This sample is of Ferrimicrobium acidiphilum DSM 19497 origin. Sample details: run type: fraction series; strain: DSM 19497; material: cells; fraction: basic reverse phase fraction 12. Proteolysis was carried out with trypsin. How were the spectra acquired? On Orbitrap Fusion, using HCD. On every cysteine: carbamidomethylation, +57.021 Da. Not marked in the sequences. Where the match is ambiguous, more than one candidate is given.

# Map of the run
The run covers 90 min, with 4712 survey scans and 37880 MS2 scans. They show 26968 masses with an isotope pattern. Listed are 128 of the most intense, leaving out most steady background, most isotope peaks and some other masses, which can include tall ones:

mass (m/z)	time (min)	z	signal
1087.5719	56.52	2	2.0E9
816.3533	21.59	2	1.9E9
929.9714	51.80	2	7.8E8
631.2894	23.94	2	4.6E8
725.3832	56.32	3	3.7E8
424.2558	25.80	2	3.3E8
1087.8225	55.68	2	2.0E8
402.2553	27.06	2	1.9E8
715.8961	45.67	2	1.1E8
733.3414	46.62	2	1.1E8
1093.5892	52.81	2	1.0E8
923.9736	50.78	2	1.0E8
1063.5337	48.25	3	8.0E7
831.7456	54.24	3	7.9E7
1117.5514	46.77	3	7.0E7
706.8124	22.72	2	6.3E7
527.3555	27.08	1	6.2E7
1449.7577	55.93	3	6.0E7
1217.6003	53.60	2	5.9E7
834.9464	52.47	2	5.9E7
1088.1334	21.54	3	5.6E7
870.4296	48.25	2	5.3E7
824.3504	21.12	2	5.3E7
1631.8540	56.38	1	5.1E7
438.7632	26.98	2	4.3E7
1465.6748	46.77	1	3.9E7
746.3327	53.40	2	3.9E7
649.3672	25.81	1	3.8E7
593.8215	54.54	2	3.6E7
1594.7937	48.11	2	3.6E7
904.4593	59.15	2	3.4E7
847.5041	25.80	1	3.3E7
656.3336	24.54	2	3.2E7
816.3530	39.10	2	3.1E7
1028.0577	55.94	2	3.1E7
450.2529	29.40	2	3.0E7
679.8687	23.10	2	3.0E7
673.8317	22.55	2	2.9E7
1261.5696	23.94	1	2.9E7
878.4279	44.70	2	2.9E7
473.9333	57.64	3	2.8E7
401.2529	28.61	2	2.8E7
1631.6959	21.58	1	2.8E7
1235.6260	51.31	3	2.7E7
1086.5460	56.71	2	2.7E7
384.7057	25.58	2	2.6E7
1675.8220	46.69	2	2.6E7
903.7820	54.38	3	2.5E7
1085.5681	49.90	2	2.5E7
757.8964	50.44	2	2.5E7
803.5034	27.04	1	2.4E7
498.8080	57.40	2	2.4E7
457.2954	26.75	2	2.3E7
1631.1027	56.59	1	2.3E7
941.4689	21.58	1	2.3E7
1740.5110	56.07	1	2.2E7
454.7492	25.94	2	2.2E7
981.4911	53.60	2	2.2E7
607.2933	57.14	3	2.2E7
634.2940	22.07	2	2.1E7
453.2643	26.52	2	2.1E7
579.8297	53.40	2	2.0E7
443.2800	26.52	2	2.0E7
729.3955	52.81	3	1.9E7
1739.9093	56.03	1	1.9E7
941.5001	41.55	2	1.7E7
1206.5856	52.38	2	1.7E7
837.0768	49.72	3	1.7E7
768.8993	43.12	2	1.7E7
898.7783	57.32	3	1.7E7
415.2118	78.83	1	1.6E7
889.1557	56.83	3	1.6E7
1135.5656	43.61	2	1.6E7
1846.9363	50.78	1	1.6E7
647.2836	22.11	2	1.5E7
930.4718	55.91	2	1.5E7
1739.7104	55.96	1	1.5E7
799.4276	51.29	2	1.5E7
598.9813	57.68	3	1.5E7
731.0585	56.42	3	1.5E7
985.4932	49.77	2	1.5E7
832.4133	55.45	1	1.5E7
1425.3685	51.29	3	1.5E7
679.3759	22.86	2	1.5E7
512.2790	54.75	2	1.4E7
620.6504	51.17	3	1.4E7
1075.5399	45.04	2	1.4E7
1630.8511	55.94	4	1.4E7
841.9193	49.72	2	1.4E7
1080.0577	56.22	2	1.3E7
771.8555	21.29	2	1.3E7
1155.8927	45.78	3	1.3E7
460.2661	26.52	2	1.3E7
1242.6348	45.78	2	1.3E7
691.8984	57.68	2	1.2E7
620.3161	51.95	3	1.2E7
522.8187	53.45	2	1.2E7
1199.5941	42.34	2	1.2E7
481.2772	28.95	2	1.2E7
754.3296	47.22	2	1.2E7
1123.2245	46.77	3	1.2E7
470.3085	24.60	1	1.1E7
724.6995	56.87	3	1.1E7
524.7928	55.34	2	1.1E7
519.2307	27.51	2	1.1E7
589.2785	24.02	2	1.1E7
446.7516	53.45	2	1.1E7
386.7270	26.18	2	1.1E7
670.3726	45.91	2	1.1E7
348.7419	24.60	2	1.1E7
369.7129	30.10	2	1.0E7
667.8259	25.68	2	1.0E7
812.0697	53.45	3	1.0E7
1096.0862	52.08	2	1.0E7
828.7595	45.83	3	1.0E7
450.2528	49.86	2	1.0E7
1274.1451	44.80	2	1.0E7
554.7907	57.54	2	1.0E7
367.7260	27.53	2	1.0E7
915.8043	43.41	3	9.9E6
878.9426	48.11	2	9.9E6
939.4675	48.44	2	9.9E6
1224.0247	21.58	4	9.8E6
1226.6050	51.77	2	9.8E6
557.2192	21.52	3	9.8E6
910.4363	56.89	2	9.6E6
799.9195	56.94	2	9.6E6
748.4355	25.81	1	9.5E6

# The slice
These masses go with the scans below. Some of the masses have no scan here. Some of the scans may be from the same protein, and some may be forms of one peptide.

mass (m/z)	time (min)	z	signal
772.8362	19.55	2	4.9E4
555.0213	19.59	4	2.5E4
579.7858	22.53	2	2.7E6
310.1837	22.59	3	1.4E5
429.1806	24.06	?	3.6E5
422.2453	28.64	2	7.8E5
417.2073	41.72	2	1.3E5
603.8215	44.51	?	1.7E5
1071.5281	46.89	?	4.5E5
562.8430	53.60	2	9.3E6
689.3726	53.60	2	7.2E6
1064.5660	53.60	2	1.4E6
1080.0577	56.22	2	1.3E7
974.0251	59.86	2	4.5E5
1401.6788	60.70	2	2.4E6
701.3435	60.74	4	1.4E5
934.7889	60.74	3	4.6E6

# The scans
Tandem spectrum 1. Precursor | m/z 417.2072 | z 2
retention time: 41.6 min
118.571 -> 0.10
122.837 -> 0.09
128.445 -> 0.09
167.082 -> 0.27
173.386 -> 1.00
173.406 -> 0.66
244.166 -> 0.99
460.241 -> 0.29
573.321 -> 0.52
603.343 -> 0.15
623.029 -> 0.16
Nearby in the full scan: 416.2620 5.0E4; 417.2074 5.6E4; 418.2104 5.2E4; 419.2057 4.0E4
Matched peaks: y2 +PK 244.17 | y4 +TD 460.24 | y5 +L 573.32
Proposed sequence: EMLTDPK
Reliability: 99%
Other contenders: none found

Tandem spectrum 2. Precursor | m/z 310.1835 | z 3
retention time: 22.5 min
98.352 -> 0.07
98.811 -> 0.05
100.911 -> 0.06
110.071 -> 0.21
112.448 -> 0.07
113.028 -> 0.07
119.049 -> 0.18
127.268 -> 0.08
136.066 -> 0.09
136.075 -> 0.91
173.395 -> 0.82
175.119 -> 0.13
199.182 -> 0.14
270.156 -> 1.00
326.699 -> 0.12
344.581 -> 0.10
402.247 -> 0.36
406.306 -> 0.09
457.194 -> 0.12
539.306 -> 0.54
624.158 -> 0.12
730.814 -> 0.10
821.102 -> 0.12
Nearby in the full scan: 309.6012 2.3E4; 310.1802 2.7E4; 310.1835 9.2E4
Matched peaks: y1 +R 175.12 | y3 +NL 402.25 | y4 +H 539.31 | y4^2+ 270.16 | y5^2+ +L 326.70 | H immonium 110.07 | Y immonium 136.08
Proposed sequence: YLLHNLR
Reliability: 99%
Other contenders: none found

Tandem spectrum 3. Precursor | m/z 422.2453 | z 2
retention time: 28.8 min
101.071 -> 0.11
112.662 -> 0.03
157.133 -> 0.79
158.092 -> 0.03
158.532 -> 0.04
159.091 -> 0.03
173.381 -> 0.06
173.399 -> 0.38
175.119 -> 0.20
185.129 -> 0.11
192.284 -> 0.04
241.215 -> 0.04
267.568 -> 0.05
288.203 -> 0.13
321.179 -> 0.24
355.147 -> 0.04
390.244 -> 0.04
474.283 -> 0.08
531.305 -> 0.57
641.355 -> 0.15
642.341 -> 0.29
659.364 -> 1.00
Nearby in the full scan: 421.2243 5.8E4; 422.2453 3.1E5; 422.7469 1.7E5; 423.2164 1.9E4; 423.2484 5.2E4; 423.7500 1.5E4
Matched peaks: y1 +R 175.12 | y5 659.36 | b2 +IA 185.13 | y1-NH3 158.09 | y5-NH3 642.34 | a2 157.13
Proposed sequence: IAAYLHR
Reliability: 50%
Other contenders: none found

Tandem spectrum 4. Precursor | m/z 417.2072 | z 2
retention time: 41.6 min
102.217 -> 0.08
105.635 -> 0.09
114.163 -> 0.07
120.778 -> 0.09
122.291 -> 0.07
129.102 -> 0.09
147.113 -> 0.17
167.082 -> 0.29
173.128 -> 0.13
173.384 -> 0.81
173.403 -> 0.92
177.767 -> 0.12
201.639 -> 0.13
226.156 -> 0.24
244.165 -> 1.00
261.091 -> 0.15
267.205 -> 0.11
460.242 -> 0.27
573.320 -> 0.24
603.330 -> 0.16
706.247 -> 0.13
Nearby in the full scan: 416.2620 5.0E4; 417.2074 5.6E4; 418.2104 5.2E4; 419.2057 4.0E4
The same precursor as scan 1 and at about the same time. The peaks in common include that scan's y2, y4 and y5.
Matched peaks: y1 +K 147.11 | y2 +P 244.17 | y4 +TD 460.24 | y5 +L 573.32 | b2 +EM 261.09 | y1-H2O 129.10 | y2-H2O 226.16
Proposed sequence: EMLTDPK
Reliability: 99%
Other contenders: none found

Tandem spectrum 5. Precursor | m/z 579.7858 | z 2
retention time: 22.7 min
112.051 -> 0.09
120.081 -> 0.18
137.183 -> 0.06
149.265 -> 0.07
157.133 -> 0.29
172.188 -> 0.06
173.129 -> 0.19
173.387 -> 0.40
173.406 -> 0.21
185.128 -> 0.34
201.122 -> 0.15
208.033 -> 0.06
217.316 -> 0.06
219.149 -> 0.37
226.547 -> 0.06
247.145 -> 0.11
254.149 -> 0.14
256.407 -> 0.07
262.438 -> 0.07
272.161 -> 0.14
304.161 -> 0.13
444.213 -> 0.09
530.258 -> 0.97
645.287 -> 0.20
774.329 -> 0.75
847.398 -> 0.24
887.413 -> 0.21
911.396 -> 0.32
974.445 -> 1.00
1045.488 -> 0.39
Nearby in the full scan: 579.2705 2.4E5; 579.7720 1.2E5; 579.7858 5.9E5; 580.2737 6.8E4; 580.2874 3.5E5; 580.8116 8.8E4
Matched peaks: y2 +ER 304.16 | y4 +PE 530.26 | y5 +D 645.29 | y6 +E 774.33 | y7 +I 887.41 | y7^2+ 444.21 | y8 +S 974.45 | y9 +A 1045.49 | b2 +IA 185.13 | b3 +S 272.16 | b3-H2O 254.15 | a2 157.13 | int SI-CO 173.13 | int SI 201.12
Proposed sequence: IASIEDPEER
Reliability: 99%
Other contenders: none found

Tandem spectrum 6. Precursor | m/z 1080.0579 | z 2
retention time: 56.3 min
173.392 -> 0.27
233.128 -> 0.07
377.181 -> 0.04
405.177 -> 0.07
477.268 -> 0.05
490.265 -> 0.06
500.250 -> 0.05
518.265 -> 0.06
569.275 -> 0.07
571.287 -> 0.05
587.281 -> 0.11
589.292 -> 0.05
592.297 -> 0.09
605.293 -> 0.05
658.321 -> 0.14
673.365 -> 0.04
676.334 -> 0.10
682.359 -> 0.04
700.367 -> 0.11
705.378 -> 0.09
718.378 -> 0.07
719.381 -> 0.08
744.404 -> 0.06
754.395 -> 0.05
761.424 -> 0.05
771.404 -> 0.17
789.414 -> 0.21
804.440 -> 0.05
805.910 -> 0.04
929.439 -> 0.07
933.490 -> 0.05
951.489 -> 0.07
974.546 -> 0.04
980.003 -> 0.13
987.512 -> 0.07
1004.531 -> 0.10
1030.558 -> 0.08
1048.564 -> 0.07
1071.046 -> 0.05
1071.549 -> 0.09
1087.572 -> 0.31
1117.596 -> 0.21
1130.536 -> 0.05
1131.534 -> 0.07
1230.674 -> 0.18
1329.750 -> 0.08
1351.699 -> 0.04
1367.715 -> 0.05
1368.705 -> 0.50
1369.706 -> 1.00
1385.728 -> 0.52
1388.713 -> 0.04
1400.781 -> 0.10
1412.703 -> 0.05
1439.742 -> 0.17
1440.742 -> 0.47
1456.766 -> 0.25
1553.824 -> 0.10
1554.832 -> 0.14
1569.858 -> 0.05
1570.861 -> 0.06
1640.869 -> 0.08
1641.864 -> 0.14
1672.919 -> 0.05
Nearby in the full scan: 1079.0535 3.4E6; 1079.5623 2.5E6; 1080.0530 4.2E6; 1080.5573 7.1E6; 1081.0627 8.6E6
Matched peaks: y12 1030.56 | y13 +S 1117.60 | y14 +I 1230.67 | y15 +V 1329.75 | y16 +A 1400.78 | b9 929.44 | parent-H2O^2+ 1071.05 | parent-NH3^2+ 1071.55
Proposed sequence: MN(deam)IQGDVAVISGGASGLGLATAR
Reliability: 40%
Other contenders: MNIQ(deam)GDVAVISGGASGLGLATAR (prob. 20%)
Too few site-determining ions to place the modification firmly.

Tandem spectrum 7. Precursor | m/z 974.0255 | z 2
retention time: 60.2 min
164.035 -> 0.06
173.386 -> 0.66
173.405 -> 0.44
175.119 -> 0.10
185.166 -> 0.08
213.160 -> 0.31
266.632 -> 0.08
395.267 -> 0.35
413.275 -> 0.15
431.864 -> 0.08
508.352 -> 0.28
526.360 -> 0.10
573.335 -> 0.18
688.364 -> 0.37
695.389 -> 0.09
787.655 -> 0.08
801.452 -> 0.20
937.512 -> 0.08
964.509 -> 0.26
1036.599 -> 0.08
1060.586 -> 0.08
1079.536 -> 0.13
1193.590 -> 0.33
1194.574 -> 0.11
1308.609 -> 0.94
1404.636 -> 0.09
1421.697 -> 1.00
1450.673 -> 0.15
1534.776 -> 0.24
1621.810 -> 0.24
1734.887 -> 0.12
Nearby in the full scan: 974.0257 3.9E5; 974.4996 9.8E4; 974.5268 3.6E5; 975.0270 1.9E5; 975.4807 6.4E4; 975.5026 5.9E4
Matched peaks: y1 +R 175.12 | y5 573.34 | y6 +N(deam) 688.36 | y7 +L 801.45 | y8 +Y 964.51 | y9 +D 1079.54 | y10 +N 1193.59 | y11 +D 1308.61 | y12 +L 1421.70 | y13 +I 1534.78 | y14 +S 1621.81 | y15 +L 1734.89 | b2 +LV 213.16 | b4 +LS 413.28 | b5 +I 526.36 | b4-H2O 395.27 | b5-H2O 508.35 | a2 185.17
Proposed sequence: LVLSILDNDYLN(deam)GEVIR
Reliability: 99%
Other contenders: none found

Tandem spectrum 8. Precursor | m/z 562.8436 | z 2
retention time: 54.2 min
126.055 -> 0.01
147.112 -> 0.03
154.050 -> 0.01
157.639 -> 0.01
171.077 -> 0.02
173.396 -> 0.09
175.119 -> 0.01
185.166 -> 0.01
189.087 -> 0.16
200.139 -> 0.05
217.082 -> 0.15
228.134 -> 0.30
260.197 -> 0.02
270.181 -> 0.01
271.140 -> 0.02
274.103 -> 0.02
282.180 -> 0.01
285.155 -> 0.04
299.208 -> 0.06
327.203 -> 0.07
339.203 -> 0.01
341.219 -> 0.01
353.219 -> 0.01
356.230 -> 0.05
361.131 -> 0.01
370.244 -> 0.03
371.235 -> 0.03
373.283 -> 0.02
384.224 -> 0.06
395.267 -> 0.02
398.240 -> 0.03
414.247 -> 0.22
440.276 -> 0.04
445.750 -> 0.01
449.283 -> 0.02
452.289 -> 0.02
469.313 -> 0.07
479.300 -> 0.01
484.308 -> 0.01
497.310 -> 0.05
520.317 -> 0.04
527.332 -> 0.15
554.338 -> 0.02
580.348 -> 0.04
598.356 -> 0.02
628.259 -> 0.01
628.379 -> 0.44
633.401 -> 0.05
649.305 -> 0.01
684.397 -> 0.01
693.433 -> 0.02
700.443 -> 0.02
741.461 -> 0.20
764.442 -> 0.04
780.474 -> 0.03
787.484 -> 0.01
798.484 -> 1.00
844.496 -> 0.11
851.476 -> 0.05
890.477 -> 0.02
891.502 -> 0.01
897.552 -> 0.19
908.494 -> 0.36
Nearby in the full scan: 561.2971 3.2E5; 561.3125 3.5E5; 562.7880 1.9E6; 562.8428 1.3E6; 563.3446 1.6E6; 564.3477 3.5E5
Matched peaks: y1 +R 175.12 | y4 +PAA 414.25 | y5 +L 527.33 | y6 +T 628.38 | y7 +L 741.46 | y7^2+ 371.24 | y8 +G 798.48 | y9 +V 897.55 | y9^2+ 449.28 | b3 +GGI 228.13 | b4 +V 327.20 | b5 +G 384.22 | b6 +L 497.31 | b7 +T 598.36 | y8-H2O 780.47 | y9-H2O^2+ 440.28 | b6-H2O 479.30 | b7-H2O 580.35 | b8-H2O 693.43 | a3 200.14 | a4 299.21 | a5 356.23 | a6 469.31 | int GIV 270.18 | int LPA 282.18 | int LPAA 353.22
Proposed sequence: GGIVGLTLPAAR
Reliability: 99%
Other contenders: none found
Likely co-fragmented peptide: SEGSMLM(ox)LLK, charge 2, m/z 562.79; its peaks: y1 147.11 | b2 217.08 | y2 260.20 | b3 274.10 | y3 373.28 | y4 520.32 | y5 633.40 | y6 764.44 | y7 851.48 | y8 908.49

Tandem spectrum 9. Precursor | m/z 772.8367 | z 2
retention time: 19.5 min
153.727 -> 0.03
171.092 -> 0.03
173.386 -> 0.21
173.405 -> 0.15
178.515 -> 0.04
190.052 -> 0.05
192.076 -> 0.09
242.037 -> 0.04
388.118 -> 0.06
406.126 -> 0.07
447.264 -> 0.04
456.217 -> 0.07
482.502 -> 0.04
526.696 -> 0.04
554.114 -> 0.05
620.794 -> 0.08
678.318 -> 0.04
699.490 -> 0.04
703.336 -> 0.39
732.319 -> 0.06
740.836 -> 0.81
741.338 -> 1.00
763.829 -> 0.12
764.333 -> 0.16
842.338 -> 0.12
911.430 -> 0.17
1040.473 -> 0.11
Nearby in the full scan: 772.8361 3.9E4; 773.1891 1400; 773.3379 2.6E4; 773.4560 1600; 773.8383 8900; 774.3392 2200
Matched peaks: y7 703.34 | y9 +HA 911.43 | y9^2+ 456.22 | y10 +E 1040.47 | y12^2+ +TV 620.79 | y13^2+ +D 678.32 | b1 +(ac)-M(ox) 190.05 | b3 +DT 406.13 | b7 842.34 | b3-H2O 388.12 | parent-CH4SO^2+ 740.84 | parent-H2O^2+ 763.83 | parent-CH4SO^2+ isotope 741.34 | parent-H2O^2+ isotope 764.33
Proposed sequence: (ac)-M(ox)DTVEHAPETSGGR
Reliability: 90%
Other contenders: none found

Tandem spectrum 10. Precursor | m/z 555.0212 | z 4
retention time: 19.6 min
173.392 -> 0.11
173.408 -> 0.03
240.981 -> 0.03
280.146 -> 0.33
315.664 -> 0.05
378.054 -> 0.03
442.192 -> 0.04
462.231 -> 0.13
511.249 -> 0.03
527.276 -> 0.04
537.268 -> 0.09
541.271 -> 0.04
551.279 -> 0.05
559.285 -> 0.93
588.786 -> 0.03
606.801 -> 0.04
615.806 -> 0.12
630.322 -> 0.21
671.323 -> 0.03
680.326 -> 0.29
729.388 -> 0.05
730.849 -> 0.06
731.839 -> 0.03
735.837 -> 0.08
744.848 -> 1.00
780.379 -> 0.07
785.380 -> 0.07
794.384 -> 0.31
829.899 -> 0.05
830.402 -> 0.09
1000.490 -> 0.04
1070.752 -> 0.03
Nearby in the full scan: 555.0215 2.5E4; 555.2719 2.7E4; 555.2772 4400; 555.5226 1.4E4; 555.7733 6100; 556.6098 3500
Matched peaks: y4 462.23 | y5 +P 559.29 | y5^2+ 280.15 | y6 +A 630.32 | y6^2+ 315.66 | y7 +V 729.39 | b10^2+ 551.28 | b11^2+ +E 615.81 | b12^2+ +E 680.33 | b13^2+ +E 744.85 | b14^2+ +V 794.38 | b15^2+ +A 829.90 | y5-H2O 541.27 | b11-H2O^2+ 606.80 | b12-H2O^2+ 671.32 | b13-H2O^2+ 735.84 | b14-H2O^2+ 785.38 | b15^2+ isotope 830.40
Proposed sequence: KSSPSREEVTEEEVAPSAER
Reliability: 90%
Other contenders: none found

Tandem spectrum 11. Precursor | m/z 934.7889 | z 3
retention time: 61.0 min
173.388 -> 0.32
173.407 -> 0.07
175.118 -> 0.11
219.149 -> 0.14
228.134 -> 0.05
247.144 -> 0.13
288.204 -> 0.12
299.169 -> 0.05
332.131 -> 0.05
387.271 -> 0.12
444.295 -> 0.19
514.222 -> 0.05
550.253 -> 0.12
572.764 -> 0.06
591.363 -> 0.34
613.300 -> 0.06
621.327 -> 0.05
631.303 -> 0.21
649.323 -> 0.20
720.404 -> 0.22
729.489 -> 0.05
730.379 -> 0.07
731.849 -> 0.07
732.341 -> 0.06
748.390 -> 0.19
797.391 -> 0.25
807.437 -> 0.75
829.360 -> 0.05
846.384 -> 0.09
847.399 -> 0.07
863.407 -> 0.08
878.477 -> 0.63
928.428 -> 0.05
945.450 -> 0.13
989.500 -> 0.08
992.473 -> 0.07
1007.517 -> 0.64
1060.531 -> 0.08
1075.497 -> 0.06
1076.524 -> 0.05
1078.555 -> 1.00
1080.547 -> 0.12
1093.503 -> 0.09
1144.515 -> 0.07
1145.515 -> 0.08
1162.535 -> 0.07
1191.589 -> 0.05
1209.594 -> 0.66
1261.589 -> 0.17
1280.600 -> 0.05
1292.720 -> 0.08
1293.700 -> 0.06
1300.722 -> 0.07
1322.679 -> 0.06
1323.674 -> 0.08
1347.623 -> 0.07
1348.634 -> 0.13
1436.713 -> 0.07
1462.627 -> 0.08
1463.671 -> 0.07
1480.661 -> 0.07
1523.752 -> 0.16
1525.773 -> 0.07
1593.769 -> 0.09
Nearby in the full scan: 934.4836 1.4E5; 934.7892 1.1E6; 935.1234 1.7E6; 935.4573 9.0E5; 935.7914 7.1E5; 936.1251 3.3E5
Matched peaks: y1 +R 175.12 | y2 +I 288.20 | y3 +V 387.27 | y4 +G 444.30 | y5 +F 591.36 | y6 +E 720.40 | y7 +S 807.44 | y8 +A 878.48 | y9 +E 1007.52 | y10 +A 1078.56 | y11 +M 1209.59 | y12 +L 1322.68 | y13 +N 1436.71 | y14 +S 1523.75 | b2 +FV 247.14 | b5 +STD 550.25 | b6 +V 649.32 | b7 +V 748.39 | b8 +D 863.41 | b10 +ET 1093.50 | b15 1593.77 | y9-H2O 989.50 | y10-H2O 1060.53 | y11-H2O 1191.59 | b6-H2O 631.30 | b7-H2O 730.38 | b10-H2O 1075.50 | b11-H2O 1162.54 | b12-H2O 1261.59 | b13-H2O 1348.63 | b14-NH3 1463.67 | a2 219.15 | a6 621.33 | int NL 228.13 | int MAE 332.13 | y12 isotope 1323.67
Proposed sequence: FVSTDVVDETSVSNLMAEASEFGVIR
Reliability: 99%
Other contenders: none found

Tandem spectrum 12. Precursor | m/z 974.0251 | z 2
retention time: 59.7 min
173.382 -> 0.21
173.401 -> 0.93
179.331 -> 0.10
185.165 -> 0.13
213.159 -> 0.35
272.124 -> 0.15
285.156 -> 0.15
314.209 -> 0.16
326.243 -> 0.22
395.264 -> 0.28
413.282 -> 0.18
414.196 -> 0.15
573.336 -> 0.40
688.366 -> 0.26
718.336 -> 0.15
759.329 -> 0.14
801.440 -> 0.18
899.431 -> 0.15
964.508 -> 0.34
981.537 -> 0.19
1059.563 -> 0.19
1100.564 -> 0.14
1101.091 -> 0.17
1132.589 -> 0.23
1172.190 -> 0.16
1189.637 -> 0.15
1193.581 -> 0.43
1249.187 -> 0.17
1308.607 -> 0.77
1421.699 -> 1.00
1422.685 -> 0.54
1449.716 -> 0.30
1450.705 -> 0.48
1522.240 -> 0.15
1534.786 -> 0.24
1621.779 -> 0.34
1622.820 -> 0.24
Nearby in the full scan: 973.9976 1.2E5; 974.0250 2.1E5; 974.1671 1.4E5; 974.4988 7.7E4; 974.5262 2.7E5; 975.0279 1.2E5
The same precursor as scan 7 and at about the same time. The peaks in common include that scan's y6, y7, y8, y10, y11, y12, y13 and y14.
Matched peaks: y5 573.34 | y6 +N(deam) 688.37 | y7 +L 801.44 | y8 +Y 964.51 | y10 +ND 1193.58 | y11 +D 1308.61 | y12 +L 1421.70 | y13 +I 1534.79 | y14 +S 1621.78 | b2 +LV 213.16 | b3 +L 326.24 | b4 +S 413.28 | b4-H2O 395.26 | a2 185.17 | int LSI 314.21
Proposed sequence: LVLSILDNDYLN(deam)GEVIR
Reliability: 99%
Other contenders: none found

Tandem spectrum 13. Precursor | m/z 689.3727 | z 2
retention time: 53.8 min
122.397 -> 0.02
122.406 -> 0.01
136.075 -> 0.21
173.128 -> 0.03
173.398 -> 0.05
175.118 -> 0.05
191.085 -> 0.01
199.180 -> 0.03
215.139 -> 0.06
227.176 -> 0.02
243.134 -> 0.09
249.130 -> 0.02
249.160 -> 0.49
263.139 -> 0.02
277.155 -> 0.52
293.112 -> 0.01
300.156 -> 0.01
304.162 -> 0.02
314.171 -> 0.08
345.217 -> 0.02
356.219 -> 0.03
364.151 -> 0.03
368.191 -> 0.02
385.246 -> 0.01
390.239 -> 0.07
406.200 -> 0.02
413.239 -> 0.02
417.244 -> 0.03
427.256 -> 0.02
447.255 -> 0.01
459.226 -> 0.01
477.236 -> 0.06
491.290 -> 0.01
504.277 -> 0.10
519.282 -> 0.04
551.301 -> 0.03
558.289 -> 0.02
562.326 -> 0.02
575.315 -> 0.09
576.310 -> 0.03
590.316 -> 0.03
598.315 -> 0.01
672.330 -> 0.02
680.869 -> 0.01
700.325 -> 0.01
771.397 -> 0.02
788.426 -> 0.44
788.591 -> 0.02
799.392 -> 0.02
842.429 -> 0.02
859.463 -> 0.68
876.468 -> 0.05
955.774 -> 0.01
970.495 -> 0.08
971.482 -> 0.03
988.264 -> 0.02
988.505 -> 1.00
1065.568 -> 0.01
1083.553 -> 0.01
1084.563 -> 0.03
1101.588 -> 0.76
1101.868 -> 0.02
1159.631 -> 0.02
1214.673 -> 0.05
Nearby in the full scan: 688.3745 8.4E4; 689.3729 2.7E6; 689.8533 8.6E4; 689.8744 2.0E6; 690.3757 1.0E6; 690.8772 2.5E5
Matched peaks: y1 +R 175.12 | y2 +E 304.16 | y3 +L 417.24 | y4 +S 504.28 | y5 +A 575.32 | y7 +VN 788.43 | y8 +A 859.46 | y9 +E 988.51 | y10 +I 1101.59 | y10^2+ 551.30 | y11 +L 1214.67 | b2 +YL 277.16 | b3 +I 390.24 | b4 +E 519.28 | b5 +A 590.32 | y5-NH3 558.29 | y6-NH3 672.33 | y7-NH3 771.40 | y8-NH3 842.43 | y9-H2O 970.50 | y9-NH3 971.48 | y10-NH3 1084.56 | a2 249.16 | a4 491.29 | a5 562.33 | int LI-CO 199.18 | int IE-CO 215.14 | int LI 227.18 | int IE 243.13 | int EAV 300.16 | int IEA 314.17 | int LIE 356.22 | int IEAV 413.24 | int LIEA 427.26 | Y immonium 136.08
Proposed sequence: YLIEAVNASLER
Reliability: 99%
Other contenders: none found

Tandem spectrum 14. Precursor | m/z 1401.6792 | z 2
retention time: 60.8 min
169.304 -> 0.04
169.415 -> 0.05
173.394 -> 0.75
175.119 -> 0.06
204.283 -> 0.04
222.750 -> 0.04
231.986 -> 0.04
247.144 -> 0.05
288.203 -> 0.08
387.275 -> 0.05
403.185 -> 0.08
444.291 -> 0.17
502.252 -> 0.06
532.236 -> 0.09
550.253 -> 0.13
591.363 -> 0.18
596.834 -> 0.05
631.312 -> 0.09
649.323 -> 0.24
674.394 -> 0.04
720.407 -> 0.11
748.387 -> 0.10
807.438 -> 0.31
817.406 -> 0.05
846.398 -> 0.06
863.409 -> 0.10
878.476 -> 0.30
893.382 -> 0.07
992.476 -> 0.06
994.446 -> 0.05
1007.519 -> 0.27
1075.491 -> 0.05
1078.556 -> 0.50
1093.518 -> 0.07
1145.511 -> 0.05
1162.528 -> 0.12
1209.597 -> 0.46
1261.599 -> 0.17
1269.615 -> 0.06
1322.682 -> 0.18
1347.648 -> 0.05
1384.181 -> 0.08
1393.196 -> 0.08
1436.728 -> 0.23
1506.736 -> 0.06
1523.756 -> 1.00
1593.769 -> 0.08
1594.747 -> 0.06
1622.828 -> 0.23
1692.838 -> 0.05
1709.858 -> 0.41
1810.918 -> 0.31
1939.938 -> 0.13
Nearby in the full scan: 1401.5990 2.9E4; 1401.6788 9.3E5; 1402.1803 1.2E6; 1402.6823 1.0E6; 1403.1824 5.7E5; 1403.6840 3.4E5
The same neutral mass as scan 11, in a different charge state and at about the same time. Shared peaks include scan 11's y7, y8, y9, y10, y11, y12, y13 and y14.
Matched peaks: y1 +R 175.12 | y2 +I 288.20 | y3 +V 387.28 | y4 +G 444.29 | y5 +F 591.36 | y6 +E 720.41 | y7 +S 807.44 | y8 +A 878.48 | y9 +E 1007.52 | y10 +A 1078.56 | y11 +M 1209.60 | y12 +L 1322.68 | y13 +N 1436.73 | y14 +S 1523.76 | y15 +V 1622.83 | y16 +S 1709.86 | y17 +T 1810.92 | y18 +E 1939.94 | b2 +FV 247.14 | b5 +STD 550.25 | b6 +V 649.32 | b7 +V 748.39 | b8 +D 863.41 | b10 +ET 1093.52 | b15 1593.77 | y14-NH3 1506.74 | y16-NH3 1692.84 | y24-H2O^2+ 1269.62 | b5-H2O 532.24 | b6-H2O 631.31 | b10-H2O 1075.49 | b11-H2O 1162.53 | b12-H2O 1261.60 | int VSTD 403.19
Proposed sequence: FVSTDVVDETSVSNLMAEASEFGVIR
Reliability: 99%
Other contenders: none found

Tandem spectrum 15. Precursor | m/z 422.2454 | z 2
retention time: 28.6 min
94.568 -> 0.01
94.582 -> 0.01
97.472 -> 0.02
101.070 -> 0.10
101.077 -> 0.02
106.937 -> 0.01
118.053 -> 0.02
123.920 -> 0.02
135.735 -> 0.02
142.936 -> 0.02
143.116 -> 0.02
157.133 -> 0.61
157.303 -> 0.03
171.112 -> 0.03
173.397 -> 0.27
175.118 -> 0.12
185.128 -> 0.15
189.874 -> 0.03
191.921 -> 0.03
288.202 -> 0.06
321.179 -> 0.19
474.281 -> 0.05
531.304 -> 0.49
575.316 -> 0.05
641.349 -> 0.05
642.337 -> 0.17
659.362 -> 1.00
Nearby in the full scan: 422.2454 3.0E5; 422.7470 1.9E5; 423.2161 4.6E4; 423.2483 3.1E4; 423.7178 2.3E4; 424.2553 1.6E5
Matched peaks: y1 +R 175.12 | y5 659.36 | b2 +IA 185.13 | y5-NH3 642.34 | a2 157.13
Proposed sequence: IAAYLHR
Reliability: 30%
Other contenders: none found

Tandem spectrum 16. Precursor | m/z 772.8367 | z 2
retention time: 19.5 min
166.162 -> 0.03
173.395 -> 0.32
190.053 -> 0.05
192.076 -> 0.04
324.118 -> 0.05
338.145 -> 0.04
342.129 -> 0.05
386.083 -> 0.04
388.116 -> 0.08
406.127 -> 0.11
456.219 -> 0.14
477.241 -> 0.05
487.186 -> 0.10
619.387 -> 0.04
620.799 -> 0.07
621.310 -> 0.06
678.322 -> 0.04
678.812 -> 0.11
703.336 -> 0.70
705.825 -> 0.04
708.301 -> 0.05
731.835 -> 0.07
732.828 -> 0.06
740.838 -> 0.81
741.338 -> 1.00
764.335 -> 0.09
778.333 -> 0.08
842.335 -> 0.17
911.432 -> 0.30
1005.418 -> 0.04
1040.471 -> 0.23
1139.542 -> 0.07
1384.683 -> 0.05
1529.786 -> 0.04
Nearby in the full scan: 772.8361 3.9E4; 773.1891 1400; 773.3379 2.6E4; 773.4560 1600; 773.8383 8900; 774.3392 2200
The same precursor as scan 9 and at about the same time. Shared peaks include scan 9's b1, b3, b7, y7, y9, y9^2+, y10 and y12^2+.
Matched peaks: y5 477.24 | y7 +PE 703.34 | y9 +HA 911.43 | y9^2+ 456.22 | y10 +E 1040.47 | y11 +V 1139.54 | y12^2+ +T 620.80 | b1 +(ac)-M(ox) 190.05 | b3 +DT 406.13 | b7 842.34 | b3-CH4SO 342.13 | b3-H2O 388.12 | b4-H2O 487.19 | b7-CH4SO 778.33 | parent-CH4SO^2+ 740.84 | int EHA 338.15 | parent-CH4SO^2+ isotope 741.34
Proposed sequence: (ac)-M(ox)DTVEHAPETSGGR
Reliability: 99%
Other contenders: none found

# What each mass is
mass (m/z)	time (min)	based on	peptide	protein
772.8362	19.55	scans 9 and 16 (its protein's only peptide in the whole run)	(ac)-M(ox)DTVEHAPETSGGR	puuP4 (rests on one peptide)
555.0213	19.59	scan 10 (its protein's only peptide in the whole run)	KSSPSREEVTEEEVAPSAER	pup (rests on one peptide)
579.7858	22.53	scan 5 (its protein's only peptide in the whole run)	IASIEDPEER	Methylmalonyl-CoA carboxyltransferase 12S subunit (A0A0D8FUT2) (rests on one peptide)
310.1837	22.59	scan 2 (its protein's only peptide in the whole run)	YLLHNLR	hpt (rests on one peptide)
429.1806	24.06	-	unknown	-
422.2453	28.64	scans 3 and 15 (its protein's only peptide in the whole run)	IAAYLHR (only a guess)	Putative transposase DNA-binding domain protein (A0A0D8FTY9), if the peptide is right (rests on one peptide)
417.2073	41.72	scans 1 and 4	EMLTDPK	gpr1
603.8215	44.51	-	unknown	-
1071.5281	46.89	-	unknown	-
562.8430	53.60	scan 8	GGIVGLTLPAAR	fabG1
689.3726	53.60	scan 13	YLIEAVNASLER	gpr1
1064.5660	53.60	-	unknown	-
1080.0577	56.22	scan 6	MN(deam)IQGDVAVISGGASGLGLATAR (only a guess)	fabG1, if the peptide is right
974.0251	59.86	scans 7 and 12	LVLSILDNDYLN(deam)GEVIR	fabG1
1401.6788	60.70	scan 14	FVSTDVVDETSVSNLMAEASEFGVIR	fabG1
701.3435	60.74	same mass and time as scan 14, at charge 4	FVSTDVVDETSVSNLMAEASEFGVIR	fabG1
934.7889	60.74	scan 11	FVSTDVVDETSVSNLMAEASEFGVIR	fabG1

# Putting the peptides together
- Scans 1, 4 and 13: 2 peptides of L-glyceraldehyde 3-phosphate reductase (gpr1, A0A0D8FWV0). These scans cover residues 101-112 and 241-247 of its 321 residues.
- Scans 7, 8, 11, 12 and 14: 3 peptides of 3-oxoacyl-[acyl-carrier-protein] reductase FabG (fabG1, A0A0D8FXX1). These scans cover residues 55-80, 165-176 and 228-244 of its 254 residues. Scan 6 may belong here too.